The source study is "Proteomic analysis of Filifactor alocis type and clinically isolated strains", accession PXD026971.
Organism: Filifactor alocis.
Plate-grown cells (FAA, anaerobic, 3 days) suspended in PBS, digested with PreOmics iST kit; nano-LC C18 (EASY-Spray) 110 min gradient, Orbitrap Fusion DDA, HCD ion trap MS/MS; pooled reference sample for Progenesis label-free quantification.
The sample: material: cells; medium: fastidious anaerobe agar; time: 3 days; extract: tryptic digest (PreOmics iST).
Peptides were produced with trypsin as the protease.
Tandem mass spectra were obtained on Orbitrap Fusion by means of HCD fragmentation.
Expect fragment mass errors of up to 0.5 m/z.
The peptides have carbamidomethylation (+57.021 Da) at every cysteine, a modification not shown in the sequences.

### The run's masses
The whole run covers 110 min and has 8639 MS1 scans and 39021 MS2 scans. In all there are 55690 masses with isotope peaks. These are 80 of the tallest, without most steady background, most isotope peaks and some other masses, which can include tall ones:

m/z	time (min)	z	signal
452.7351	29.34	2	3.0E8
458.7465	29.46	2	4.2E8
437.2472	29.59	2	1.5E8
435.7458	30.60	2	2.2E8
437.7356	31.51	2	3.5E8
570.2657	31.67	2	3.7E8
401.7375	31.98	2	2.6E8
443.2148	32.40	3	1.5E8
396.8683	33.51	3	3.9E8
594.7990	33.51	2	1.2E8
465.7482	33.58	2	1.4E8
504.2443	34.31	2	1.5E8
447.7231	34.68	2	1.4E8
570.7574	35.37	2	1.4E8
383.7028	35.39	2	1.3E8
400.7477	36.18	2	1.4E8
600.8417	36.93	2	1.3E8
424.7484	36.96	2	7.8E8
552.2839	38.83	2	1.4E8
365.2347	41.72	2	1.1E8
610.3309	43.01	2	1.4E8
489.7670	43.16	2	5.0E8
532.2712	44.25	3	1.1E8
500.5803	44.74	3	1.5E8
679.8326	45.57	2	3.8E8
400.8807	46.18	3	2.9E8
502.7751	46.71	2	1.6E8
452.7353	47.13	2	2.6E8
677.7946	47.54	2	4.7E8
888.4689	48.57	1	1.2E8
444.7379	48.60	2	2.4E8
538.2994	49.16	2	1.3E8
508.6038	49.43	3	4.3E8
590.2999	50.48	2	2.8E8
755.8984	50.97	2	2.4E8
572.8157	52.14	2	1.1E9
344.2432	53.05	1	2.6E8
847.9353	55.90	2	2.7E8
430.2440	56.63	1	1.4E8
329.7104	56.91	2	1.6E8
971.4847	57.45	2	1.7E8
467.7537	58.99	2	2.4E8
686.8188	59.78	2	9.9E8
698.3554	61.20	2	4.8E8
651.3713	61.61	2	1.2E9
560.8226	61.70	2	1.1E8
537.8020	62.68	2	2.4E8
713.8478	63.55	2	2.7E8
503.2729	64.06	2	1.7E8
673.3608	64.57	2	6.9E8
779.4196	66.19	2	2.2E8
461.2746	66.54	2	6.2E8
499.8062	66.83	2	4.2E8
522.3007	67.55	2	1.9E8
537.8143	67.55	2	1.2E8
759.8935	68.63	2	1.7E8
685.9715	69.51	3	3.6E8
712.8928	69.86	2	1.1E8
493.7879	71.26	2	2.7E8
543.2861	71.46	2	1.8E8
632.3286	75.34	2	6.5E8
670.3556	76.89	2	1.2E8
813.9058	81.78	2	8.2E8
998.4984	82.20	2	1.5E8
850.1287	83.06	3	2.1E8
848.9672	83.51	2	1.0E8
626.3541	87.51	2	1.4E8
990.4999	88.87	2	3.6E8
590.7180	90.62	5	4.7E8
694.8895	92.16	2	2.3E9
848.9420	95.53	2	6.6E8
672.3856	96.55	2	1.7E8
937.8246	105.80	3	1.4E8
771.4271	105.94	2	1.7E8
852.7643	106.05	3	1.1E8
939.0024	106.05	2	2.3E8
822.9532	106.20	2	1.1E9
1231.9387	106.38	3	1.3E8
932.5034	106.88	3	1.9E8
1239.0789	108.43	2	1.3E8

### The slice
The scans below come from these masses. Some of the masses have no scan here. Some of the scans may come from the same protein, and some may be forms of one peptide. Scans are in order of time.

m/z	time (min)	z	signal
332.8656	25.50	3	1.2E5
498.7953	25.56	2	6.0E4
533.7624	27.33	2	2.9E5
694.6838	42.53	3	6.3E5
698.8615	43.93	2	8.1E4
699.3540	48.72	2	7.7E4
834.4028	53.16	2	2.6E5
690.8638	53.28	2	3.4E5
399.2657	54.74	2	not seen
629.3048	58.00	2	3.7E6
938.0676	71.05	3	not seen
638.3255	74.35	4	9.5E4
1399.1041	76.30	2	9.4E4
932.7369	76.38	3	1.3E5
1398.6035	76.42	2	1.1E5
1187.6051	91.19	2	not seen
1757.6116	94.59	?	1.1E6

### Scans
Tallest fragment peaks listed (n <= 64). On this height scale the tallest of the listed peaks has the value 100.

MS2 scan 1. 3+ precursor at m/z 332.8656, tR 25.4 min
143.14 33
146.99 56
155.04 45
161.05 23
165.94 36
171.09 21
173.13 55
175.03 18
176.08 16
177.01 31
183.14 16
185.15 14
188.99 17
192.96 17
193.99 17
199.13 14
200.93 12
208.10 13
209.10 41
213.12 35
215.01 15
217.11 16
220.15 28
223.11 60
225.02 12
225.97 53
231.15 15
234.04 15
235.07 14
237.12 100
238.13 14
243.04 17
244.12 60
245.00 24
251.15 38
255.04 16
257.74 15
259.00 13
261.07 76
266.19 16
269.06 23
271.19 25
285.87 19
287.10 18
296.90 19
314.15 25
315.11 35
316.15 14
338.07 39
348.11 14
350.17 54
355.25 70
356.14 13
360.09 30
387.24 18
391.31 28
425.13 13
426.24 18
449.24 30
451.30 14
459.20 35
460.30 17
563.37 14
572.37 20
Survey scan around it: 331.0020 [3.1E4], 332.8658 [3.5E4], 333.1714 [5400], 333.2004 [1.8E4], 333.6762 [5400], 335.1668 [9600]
Possible sequences:
#1 STVHIVVNK: 0.99
Peak labels: 146.99 -> y1 +K | 261.07 -> y2 +N | 360.09 -> y3 +V | 459.20 -> y4 +V | 572.37 -> y5 +I | 355.25 -> y6²⁺ +H | 188.99 -> b2 +ST | 425.13 -> b4 +VH | 213.12 -> b4²⁺ | 161.05 -> a2

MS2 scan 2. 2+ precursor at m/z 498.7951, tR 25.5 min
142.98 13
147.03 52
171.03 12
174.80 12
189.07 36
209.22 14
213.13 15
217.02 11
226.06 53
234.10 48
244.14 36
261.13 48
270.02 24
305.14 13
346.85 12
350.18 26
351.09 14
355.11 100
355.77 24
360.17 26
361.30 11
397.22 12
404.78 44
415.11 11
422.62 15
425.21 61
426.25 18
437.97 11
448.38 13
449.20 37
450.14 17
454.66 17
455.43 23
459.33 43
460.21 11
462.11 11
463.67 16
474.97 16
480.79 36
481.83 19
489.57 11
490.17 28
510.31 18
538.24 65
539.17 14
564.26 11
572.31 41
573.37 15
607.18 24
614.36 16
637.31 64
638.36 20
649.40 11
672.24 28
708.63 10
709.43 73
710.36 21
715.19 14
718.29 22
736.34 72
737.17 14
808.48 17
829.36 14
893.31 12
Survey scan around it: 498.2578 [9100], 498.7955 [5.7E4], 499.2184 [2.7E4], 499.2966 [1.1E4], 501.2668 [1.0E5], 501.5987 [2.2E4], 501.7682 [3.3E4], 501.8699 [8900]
The same neutral mass as scan 1, in a different charge state and at about the same time. Shared peaks include scan 1's b2, b4, y1, y2, y3, y4, y5 and y6²⁺.
Possible sequences:
#1 STVHIVVNK: 0.99
Peak labels: 147.03 -> y1 +K | 261.13 -> y2 +N | 360.17 -> y3 +V | 459.33 -> y4 +V | 572.31 -> y5 +I | 709.43 -> y6 +H | 355.11 -> y6²⁺ | 808.48 -> y7 +V | 404.78 -> y7²⁺ | 455.43 -> y8²⁺ +T | 189.07 -> b2 +ST | 425.21 -> b4 +VH | 538.24 -> b5 +I | 637.31 -> b6 +V | 736.34 -> b7 +V | 171.03 -> b2-H2O | 270.02 -> b3-H2O | 718.29 -> b7-H2O | 397.22 -> a4 | 426.25 -> b4 isotope | 460.21 -> y4 isotope | 539.17 -> b5 isotope | 573.37 -> y5 isotope | 638.36 -> b6 isotope | 710.36 -> y6 isotope | 737.17 -> b7 isotope

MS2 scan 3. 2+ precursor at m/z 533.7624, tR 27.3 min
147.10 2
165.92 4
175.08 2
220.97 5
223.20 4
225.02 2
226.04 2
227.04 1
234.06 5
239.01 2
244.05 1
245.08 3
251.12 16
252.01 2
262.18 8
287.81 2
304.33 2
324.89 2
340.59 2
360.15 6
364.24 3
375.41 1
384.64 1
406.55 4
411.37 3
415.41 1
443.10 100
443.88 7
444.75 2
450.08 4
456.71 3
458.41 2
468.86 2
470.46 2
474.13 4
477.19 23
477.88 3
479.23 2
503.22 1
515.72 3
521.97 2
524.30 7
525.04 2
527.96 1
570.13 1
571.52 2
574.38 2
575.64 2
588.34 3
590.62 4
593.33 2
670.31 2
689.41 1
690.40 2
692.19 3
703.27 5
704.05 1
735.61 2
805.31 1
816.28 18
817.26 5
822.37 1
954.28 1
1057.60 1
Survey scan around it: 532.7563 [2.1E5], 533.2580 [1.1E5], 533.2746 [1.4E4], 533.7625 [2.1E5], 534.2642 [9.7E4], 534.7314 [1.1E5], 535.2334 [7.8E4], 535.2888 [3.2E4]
Possible sequences:
#1 IHIDNPDDK: 0.99
Peak labels: 262.18 -> y2 +DK | 474.13 -> y4 +PD | 588.34 -> y5 +N | 703.27 -> y6 +D | 816.28 -> y7 +I | 477.19 -> y8²⁺ +H | 251.12 -> b2 +IH | 364.24 -> b3 +I | 479.23 -> b4 +D | 690.40 -> b6 +NP | 245.08 -> y2-NH3 | 360.15 -> y3-NH3 | 223.20 -> a2 | 817.26 -> y7 isotope

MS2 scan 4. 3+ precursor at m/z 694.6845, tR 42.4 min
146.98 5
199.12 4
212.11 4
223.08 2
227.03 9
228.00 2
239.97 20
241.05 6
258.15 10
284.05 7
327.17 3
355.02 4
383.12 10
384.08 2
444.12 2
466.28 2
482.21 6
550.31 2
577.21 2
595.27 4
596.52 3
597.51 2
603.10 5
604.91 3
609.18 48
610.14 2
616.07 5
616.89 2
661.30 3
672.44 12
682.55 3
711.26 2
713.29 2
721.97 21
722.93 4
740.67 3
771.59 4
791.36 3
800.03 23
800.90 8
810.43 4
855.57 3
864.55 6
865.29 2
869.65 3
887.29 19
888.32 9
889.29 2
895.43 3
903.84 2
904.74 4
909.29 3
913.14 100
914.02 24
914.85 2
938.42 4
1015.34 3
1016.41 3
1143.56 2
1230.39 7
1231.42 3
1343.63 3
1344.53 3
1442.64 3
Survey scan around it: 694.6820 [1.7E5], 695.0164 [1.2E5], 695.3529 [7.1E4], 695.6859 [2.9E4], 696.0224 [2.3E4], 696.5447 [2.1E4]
Possible sequences:
#1 EQPEGVVLSQKPEEGEQAK: 0.99
Peak labels: 146.98 -> y1 +K | 661.30 -> y6 | 887.29 -> y8 +PE | 444.12 -> y8²⁺ | 1015.34 -> y9 +K | 1143.56 -> y10 +Q | 1230.39 -> y11 +S | 1343.63 -> y12 +L | 672.44 -> y12²⁺ | 1442.64 -> y13 +V | 721.97 -> y13²⁺ | 800.03 -> y15²⁺ +GV | 864.55 -> y16²⁺ +E | 913.14 -> y17²⁺ +P | 609.18 -> y17³⁺ | 355.02 -> b3 +EQP | 903.84 -> y17-H2O²⁺ | 239.97 -> b2-H2O | 888.32 -> y8 isotope | 1231.42 -> y11 isotope | 1344.53 -> y12 isotope

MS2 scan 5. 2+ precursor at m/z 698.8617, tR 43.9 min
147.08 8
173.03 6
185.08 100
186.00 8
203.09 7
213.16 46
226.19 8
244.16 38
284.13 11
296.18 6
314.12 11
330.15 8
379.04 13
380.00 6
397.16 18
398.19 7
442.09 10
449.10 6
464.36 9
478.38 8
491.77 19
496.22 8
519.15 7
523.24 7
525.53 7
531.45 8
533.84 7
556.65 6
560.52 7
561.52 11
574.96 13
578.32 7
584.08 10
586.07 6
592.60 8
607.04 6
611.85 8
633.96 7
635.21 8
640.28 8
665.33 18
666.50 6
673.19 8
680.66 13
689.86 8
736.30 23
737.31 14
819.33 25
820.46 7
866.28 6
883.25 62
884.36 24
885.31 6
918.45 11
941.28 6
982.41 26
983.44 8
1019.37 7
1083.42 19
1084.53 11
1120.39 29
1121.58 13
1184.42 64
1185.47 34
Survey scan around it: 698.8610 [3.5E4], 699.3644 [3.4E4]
Possible sequences:
#1 VITTVM(+15.99)ASNGYPK: 0.99
Peak labels: 147.08 -> y1 +K | 244.16 -> y2 +P | 464.36 -> y4 +GY | 578.32 -> y5 +N | 665.33 -> y6 +S | 736.30 -> y7 +A | 883.25 -> y8 +M(+15.99) | 442.09 -> y8²⁺ | 982.41 -> y9 +V | 491.77 -> y9²⁺ | 1083.42 -> y10 +T | 1184.42 -> y11 +T | 213.16 -> b2 +VI | 314.12 -> b3 +T | 819.33 -> b8 | 866.28 -> y8-NH3 | 640.28 -> y12-H2O²⁺ | 296.18 -> b3-H2O | 397.16 -> b4-H2O | 496.22 -> b5-H2O | 185.08 -> a2 | 689.86 -> precursor-H2O²⁺ | 666.50 -> y6 isotope | 737.31 -> y7 isotope | 820.46 -> b8 isotope | 884.36 -> y8 isotope | 983.44 -> y9 isotope | 1084.53 -> y10 isotope | 1185.47 -> y11 isotope

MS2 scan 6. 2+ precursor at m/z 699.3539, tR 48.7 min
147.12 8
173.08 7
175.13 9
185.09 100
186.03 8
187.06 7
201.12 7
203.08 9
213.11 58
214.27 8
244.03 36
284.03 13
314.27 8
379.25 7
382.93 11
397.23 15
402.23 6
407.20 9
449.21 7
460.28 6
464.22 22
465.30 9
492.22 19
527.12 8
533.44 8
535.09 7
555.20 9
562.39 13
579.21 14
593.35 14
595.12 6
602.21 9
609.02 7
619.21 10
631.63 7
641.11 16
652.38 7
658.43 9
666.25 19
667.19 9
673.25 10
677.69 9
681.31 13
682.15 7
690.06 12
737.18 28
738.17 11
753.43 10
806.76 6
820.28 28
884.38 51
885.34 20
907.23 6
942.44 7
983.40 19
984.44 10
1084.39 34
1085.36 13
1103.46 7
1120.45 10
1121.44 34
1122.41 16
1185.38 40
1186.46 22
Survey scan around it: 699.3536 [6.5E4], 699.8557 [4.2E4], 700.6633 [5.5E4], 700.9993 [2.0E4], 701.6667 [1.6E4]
Relative to scan 5, this peptide measures about 0.98 Da heavier. Shared peaks include that scan's b2, b3, y1, y2, y4 and y9²⁺.
Possible sequences:
#1 VITTVM(+15.99)ASN(+0.98)GYPK: 0.95
Peak labels: 147.12 -> y1 +K | 244.03 -> y2 +P | 407.20 -> y3 +Y | 464.22 -> y4 +G | 579.21 -> y5 +N(+0.98) | 666.25 -> y6 +S | 737.18 -> y7 +A | 884.38 -> y8 +M(+15.99) | 983.40 -> y9 +V | 492.22 -> y9²⁺ | 1084.39 -> y10 +T | 1185.38 -> y11 +T | 593.35 -> y11²⁺ | 213.11 -> b2 +VI | 314.27 -> b3 +T | 397.23 -> b4-H2O | 185.09 -> a2 | 465.30 -> y4 isotope | 667.19 -> y6 isotope | 738.17 -> y7 isotope | 885.34 -> y8 isotope | 984.44 -> y9 isotope | 1085.36 -> y10 isotope | 1186.46 -> y11 isotope

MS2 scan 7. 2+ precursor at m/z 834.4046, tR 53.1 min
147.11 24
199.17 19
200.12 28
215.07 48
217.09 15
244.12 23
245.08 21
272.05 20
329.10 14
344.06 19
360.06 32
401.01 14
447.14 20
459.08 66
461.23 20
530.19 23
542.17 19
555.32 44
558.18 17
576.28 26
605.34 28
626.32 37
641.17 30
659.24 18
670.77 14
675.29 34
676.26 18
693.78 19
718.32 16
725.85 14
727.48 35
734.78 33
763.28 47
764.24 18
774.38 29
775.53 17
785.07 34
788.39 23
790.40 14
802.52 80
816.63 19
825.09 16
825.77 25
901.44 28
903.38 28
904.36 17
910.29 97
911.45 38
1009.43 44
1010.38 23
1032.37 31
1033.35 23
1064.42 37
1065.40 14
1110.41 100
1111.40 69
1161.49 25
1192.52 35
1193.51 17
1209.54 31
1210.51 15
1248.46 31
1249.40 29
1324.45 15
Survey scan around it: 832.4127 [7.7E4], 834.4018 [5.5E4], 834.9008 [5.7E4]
Possible sequences:
#1 VDEDVTVFHAGTSYK: 0.90
Peak labels: 147.11 -> y1 +K | 555.32 -> y5 | 626.32 -> y6 +A | 763.28 -> y7 +H | 910.29 -> y8 +F | 1009.43 -> y9 +V | 1110.41 -> y10 +T | 1209.54 -> y11 +V | 605.34 -> y11²⁺ | 1324.45 -> y12 +D | 727.48 -> y13²⁺ +E | 785.07 -> y14²⁺ +D | 215.07 -> b2 +VD | 344.06 -> b3 +E | 459.08 -> b4 +D | 558.18 -> b5 +V | 659.24 -> b6 +T | 1192.52 -> y11-NH3 | 641.17 -> b6-H2O | 530.19 -> a5 | 764.24 -> y7 isotope | 911.45 -> y8 isotope | 1010.38 -> y9 isotope | 1111.40 -> y10 isotope | 1193.51 -> y11-NH3 isotope | 1210.51 -> y11 isotope

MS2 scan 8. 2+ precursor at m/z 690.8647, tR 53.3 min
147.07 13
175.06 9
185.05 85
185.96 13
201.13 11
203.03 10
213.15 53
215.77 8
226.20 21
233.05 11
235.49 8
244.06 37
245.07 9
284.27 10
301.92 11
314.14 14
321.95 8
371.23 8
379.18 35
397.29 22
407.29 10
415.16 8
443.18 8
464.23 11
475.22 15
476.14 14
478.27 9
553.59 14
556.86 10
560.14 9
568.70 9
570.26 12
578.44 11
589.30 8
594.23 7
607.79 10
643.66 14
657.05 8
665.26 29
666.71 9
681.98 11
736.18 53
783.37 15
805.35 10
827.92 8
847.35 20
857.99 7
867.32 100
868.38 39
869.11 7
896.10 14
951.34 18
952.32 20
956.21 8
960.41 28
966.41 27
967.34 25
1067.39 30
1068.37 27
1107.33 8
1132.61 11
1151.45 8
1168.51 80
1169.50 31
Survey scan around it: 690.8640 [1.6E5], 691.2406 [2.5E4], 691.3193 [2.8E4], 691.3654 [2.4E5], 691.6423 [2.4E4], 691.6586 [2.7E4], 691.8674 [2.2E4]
Relative to scan 5, the neutral mass is about 15.99 Da lighter. Shared peaks include that scan's b2, b3, y1, y2, y4, y6 and y7. Moved by the same mass: scan 5's y8 to 867.32, y9 to 966.41, y10 to 1067.39, y11 to 1168.51.
Possible sequences:
#1 VITTVMASNGYPK: 0.99
Peak labels: 147.07 -> y1 +K | 244.06 -> y2 +P | 407.29 -> y3 +Y | 464.23 -> y4 +G | 665.26 -> y6 +SN | 736.18 -> y7 +A | 867.32 -> y8 +M | 966.41 -> y9 +V | 1067.39 -> y10 +T | 1168.51 -> y11 +T | 213.15 -> b2 +VI | 314.14 -> b3 +T | 415.16 -> b4 +T | 560.14 -> y5-H2O | 1151.45 -> y11-NH3 | 185.05 -> a2 | 681.98 -> precursor-H2O²⁺ | 868.38 -> y8 isotope | 1169.50 -> y11 isotope

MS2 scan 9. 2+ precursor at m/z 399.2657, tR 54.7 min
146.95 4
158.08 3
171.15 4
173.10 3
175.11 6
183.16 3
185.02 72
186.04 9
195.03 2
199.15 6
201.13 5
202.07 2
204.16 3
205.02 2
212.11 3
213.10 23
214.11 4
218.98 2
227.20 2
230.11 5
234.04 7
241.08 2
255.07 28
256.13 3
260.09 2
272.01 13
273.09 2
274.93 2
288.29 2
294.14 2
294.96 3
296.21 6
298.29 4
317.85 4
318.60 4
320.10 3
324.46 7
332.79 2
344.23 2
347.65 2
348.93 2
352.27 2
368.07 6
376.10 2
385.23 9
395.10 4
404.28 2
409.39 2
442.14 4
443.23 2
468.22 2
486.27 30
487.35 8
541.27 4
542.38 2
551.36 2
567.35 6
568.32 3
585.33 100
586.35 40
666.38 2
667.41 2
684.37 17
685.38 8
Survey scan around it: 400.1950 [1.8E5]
Possible sequences:
#1 IVVTLPR: 0.99
Peak labels: 175.11 -> y1 +R | 272.01 -> y2 +P | 385.23 -> y3 +L | 486.27 -> y4 +T | 585.33 -> y5 +V | 684.37 -> y6 +V | 213.10 -> b2 +IV | 158.08 -> y1-NH3 | 255.07 -> y2-NH3 | 468.22 -> y4-H2O | 567.35 -> y5-H2O | 666.38 -> y6-H2O | 667.41 -> y6-NH3 | 294.14 -> b3-H2O | 185.02 -> a2 | 487.35 -> y4 isotope | 586.35 -> y5 isotope | 685.38 -> y6 isotope

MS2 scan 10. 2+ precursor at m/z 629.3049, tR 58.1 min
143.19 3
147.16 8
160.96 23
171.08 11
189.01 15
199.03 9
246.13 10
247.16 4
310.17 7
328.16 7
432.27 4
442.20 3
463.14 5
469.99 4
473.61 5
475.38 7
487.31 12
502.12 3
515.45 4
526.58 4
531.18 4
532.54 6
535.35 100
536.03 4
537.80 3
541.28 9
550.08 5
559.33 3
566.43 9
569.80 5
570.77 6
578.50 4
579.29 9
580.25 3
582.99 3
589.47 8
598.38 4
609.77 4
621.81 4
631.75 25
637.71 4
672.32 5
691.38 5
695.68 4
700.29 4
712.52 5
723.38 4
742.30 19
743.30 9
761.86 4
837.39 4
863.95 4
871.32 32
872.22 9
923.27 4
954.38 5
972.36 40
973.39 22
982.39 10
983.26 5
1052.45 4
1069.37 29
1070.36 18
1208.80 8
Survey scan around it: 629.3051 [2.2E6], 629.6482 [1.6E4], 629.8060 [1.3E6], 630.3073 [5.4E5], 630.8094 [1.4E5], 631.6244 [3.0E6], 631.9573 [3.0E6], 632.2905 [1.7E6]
Possible sequences:
#1 TSPTEYFGEVK: 0.99
Peak labels: 147.16 -> y1 +K | 246.13 -> y2 +V | 432.27 -> y4 +GE | 579.29 -> y5 +F | 742.30 -> y6 +Y | 871.32 -> y7 +E | 972.36 -> y8 +T | 1069.37 -> y9 +P | 535.35 -> y9²⁺ | 189.01 -> b2 +TS | 954.38 -> y8-H2O | 1052.45 -> y9-NH3 | 171.08 -> b2-H2O | 160.96 -> a2 | 580.25 -> y5 isotope | 743.30 -> y6 isotope | 872.22 -> y7 isotope | 973.39 -> y8 isotope | 1070.36 -> y9 isotope

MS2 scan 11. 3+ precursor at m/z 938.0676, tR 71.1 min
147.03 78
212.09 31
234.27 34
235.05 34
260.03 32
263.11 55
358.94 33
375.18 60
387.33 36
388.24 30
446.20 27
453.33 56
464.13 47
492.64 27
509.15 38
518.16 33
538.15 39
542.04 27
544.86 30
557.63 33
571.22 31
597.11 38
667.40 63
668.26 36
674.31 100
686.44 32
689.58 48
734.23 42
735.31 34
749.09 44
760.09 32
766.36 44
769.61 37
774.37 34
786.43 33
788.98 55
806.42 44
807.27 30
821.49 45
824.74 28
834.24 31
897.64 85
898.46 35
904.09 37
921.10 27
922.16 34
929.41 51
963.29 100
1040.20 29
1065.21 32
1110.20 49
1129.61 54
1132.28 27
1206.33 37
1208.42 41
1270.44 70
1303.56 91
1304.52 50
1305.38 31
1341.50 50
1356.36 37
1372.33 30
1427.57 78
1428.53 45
Possible sequences:
#1 GDNTGGM(+15.99)GTYSPNLQGDAYYSEIEEK: 0.90
Peak labels: 147.03 -> y1 +K | 518.16 -> y4 +IEE | 734.23 -> y6 +SE | 1303.56 -> y11 | 922.16 -> y16²⁺ | 1040.20 -> b20²⁺ or b11-NH3 | 1304.52 -> y11 isotope

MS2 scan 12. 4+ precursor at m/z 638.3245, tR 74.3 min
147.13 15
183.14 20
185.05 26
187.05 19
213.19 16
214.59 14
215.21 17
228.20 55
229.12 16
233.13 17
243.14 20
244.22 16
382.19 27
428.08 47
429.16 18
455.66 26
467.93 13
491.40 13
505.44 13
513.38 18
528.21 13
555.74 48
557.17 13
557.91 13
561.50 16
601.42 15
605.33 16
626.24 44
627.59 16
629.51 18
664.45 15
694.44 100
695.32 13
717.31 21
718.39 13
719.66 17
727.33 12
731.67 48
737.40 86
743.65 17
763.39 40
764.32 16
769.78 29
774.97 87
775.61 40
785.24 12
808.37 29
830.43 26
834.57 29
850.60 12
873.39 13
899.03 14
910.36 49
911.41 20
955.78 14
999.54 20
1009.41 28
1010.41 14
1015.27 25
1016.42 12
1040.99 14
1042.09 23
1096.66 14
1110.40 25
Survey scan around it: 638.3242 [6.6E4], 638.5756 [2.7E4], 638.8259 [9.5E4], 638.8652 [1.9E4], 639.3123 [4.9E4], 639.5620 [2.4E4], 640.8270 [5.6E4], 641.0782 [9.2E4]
Against scan 7, the neutral mass is about 882.47 Da heavier. The peaks in common include scan 7's y1, y6, y7, y8, y9, y10 and y14²⁺.
Possible sequences:
#1 GAVIEGLDKVDEDVTVFHAGTSYK: 0.99
Peak labels: 147.13 -> y1 +K | 626.24 -> y6 | 763.39 -> y7 +H | 382.19 -> y7²⁺ | 910.36 -> y8 +F | 455.66 -> y8²⁺ | 1009.41 -> y9 +V | 505.44 -> y9²⁺ | 1110.40 -> y10 +T | 555.74 -> y10²⁺ | 785.24 -> y14²⁺ | 834.57 -> y15²⁺ +V | 955.78 -> y17²⁺ +DK | 1040.99 -> y19²⁺ +GL | 694.44 -> y19³⁺ | 774.97 -> y21³⁺ +IE | 228.20 -> b3 +GAV | 727.33 -> y13²⁺ or a8 | 737.40 -> y20³⁺ or b8-H2O | 764.32 -> y7 isotope | 911.41 -> y8 isotope | 1010.41 -> y9 isotope

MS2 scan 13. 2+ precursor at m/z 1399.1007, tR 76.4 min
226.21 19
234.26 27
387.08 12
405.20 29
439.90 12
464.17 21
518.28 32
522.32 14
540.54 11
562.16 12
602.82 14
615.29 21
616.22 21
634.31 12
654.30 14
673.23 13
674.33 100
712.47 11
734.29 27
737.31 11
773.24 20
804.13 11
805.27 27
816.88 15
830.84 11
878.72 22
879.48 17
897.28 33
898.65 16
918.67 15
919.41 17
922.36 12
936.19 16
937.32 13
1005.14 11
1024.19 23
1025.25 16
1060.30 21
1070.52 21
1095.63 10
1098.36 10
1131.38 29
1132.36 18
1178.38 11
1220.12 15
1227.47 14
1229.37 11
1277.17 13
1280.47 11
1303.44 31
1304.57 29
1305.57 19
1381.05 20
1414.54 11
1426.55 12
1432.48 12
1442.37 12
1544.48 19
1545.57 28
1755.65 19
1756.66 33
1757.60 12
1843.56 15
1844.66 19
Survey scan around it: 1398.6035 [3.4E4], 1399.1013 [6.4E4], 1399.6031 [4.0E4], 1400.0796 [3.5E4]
Possible sequences:
#1 GDN(+0.98)TGGMGTYSPNLQGDAYYSEIEEK: 0.30
#2 GDNTGGMGTYSPNLQ(+0.98)GDAYYSEIEEK: 0.25
#3 GDNTGGMGTYSPNLQGDAYYSEIEEK via the M+1 peak: 0.20
#4 GDNTGGMGTYSPN(+0.98)LQGDAYYSEIEEK: 0.20
Peak labels for the first candidate: 405.20 -> y3 +EEK | 518.28 -> y4 +I | 734.29 -> y6 +SE | 897.28 -> y7 +Y | 1060.30 -> y8 +Y | 1131.38 -> y9 +A | 1303.44 -> y11 +GD | 1544.48 -> y13 +LQ | 1755.65 -> y15 +PN | 634.31 -> b7 | 387.08 -> y3-H2O | 1229.37 -> y10-NH3 | 1414.54 -> y12-NH3 | 673.23 -> b8-H2O | 674.33 -> b8-NH3 | 1024.19 -> b11-H2O | 1132.36 -> y9 isotope | 1304.57 -> y11 isotope

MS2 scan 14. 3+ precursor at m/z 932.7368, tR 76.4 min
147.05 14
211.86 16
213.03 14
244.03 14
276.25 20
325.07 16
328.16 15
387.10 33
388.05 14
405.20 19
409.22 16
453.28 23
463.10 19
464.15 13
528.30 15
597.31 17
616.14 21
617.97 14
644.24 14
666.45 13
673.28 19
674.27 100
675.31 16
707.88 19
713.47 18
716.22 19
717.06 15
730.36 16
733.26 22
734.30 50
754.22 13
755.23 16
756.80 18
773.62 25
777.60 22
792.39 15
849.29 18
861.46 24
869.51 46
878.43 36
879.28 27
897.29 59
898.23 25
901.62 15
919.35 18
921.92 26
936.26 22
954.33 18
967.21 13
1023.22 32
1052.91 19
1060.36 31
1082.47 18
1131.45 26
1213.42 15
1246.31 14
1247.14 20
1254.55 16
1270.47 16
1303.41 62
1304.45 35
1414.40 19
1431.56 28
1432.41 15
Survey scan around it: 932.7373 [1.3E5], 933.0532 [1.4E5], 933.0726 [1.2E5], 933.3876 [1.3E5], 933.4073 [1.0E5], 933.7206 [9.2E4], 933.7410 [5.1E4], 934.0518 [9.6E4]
Compared with scan 11, the neutral mass is about 15.99 Da lighter. The peaks in common include that scan's y1, y6, y11 and y16²⁺.
Possible sequences:
#1 GDNTGGMGTYSPNLQGDAYYSEIEEK: 0.99
Peak labels: 147.05 -> y1 +K | 276.25 -> y2 +E | 405.20 -> y3 +E | 734.30 -> y6 +SEI | 897.29 -> y7 +Y | 1060.36 -> y8 +Y | 1131.45 -> y9 +A | 1246.31 -> y10 +D | 1303.41 -> y11 +G | 1431.56 -> y12 +Q | 878.43 -> y15²⁺ +PNL | 921.92 -> y16²⁺ +S | 1082.47 -> y19²⁺ +GTY | 954.33 -> b10 | 616.14 -> b7-NH3 | 936.26 -> b10-H2O | 674.27 -> b14-H2O²⁺ | 387.10 -> y3-H2O or b9-H2O²⁺ | 716.22 -> y6-H2O or y12²⁺ | 1023.22 -> b20-H2O²⁺ or b11-H2O | 898.23 -> y7 isotope | 1304.45 -> y11 isotope | 1432.41 -> y12 isotope

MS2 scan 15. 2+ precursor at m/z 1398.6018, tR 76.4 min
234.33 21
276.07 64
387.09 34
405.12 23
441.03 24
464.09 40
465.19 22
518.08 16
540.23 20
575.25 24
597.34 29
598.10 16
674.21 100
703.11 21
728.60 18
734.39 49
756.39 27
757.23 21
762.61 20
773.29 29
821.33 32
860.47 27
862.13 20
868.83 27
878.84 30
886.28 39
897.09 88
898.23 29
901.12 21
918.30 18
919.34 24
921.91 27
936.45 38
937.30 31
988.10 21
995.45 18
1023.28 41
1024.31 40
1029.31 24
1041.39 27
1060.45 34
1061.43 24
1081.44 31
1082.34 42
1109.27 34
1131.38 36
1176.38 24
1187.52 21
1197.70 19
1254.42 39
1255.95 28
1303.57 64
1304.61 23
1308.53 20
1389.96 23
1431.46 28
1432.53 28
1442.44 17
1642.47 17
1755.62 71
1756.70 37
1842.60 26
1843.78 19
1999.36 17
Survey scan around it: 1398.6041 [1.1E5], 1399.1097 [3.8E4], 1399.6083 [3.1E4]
Same neutral mass as scan 14, in a different charge state and at about the same time. Recurring here: that scan's y7, y8, y9, y11, y12, y15²⁺, y16²⁺ and y19²⁺.
Possible sequences:
#1 GDNTGGMGTYSPNLQGDAYYSEIEEK: 0.99
Peak labels: 276.07 -> y2 +EK | 405.12 -> y3 +E | 518.08 -> y4 +I | 734.39 -> y6 +SE | 897.09 -> y7 +Y | 1060.45 -> y8 +Y | 1131.38 -> y9 +A | 1303.57 -> y11 +GD | 1431.46 -> y12 +Q | 1755.62 -> y15 +PNL | 878.84 -> y15²⁺ | 1842.60 -> y16 +S | 921.91 -> y16²⁺ | 1082.34 -> y19²⁺ +GTY | 1176.38 -> y21²⁺ +GM | 1255.95 -> y23²⁺ +TG | 1041.39 -> b11 | 773.29 -> b9-H2O | 936.45 -> b10-H2O | 1023.28 -> b11-H2O | 898.23 -> y7 isotope | 1061.43 -> y8 isotope | 1304.61 -> y11 isotope | 1432.53 -> y12 isotope | 1756.70 -> y15 isotope | 1843.78 -> y16 isotope

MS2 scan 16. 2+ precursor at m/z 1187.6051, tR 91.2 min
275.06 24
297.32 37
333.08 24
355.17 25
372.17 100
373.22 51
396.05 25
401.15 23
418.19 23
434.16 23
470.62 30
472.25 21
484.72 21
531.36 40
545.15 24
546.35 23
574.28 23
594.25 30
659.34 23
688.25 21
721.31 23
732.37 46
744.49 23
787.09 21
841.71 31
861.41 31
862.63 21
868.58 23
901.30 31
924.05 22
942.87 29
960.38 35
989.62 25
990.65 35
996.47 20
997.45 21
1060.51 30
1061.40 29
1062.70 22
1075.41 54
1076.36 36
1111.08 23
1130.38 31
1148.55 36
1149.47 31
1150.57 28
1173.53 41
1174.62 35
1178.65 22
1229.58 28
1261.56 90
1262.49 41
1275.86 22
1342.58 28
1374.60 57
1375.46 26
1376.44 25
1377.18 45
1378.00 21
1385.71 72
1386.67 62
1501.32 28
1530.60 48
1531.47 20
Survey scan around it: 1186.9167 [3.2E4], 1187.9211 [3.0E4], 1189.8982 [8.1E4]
Possible sequences:
#1 NVTVSEVDGVLSVDVEGLQGETK: 0.99
Peak labels: 434.16 -> y4 | 732.37 -> y7 +GLQ | 861.41 -> y8 +E | 960.38 -> y9 +V | 1075.41 -> y10 +D | 1261.56 -> y12 +SV | 1374.60 -> y13 +L | 688.25 -> y13²⁺ | 1530.60 -> y15 +GV | 1130.38 -> y22²⁺ | 901.30 -> b9 | 545.15 -> y5-NH3 | 396.05 -> b4-H2O | 1178.65 -> precursor-H2O²⁺ | 1076.36 -> y10 isotope | 1262.49 -> y12 isotope | 1375.46 -> y13 isotope | 1531.47 -> y15 isotope

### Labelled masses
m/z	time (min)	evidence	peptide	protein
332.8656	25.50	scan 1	STVHIVVNK	non-specific serine/threonine protein kinase (D6GS84)
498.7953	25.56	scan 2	STVHIVVNK	non-specific serine/threonine protein kinase (D6GS84)
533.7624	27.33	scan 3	IHIDNPDDK	purD
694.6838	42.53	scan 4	EQPEGVVLSQKPEEGEQAK	non-specific serine/threonine protein kinase (D6GS84)
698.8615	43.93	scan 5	VITTVM(+15.99)ASNGYPK	purD
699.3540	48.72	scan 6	VITTVM(+15.99)ASN(+0.98)GYPK	purD
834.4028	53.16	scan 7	VDEDVTVFHAGTSYK	purD
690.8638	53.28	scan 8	VITTVMASNGYPK	purD
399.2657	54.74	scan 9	IVVTLPR	non-specific serine/threonine protein kinase (D6GS84)
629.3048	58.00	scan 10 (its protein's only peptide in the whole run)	TSPTEYFGEVK	secE (rests on one peptide)
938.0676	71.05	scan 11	GDNTGGM(+15.99)GTYSPNLQGDAYYSEIEEK	purD
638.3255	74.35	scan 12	GAVIEGLDKVDEDVTVFHAGTSYK	purD
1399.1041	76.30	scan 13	GDN(+0.98)TGGMGTYSPNLQGDAYYSEIEEK (uncertain)	purD
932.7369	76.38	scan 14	GDNTGGMGTYSPNLQGDAYYSEIEEK	purD
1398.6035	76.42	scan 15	GDNTGGMGTYSPNLQGDAYYSEIEEK	purD
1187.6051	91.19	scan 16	NVTVSEVDGVLSVDVEGLQGETK	non-specific serine/threonine protein kinase (D6GS84)
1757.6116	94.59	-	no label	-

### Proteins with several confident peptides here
- Scans 1, 2, 4, 9 and 16: 4 peptides of non-specific serine/threonine protein kinase (HMPREF0389_00441, D6GS84). These scans cover residues 524-542, 545-553, 564-570 and 592-614 of its 632 residues.
- Scans 3, 5, 6, 7, 8, 11, 12, 13, 14 and 15: 5 peptides of Phosphoribosylamine--glycine ligase (purD, D6GSD6). These scans cover residues 19-27, 225-250, 330-342 and 347-370 of its 1651 residues.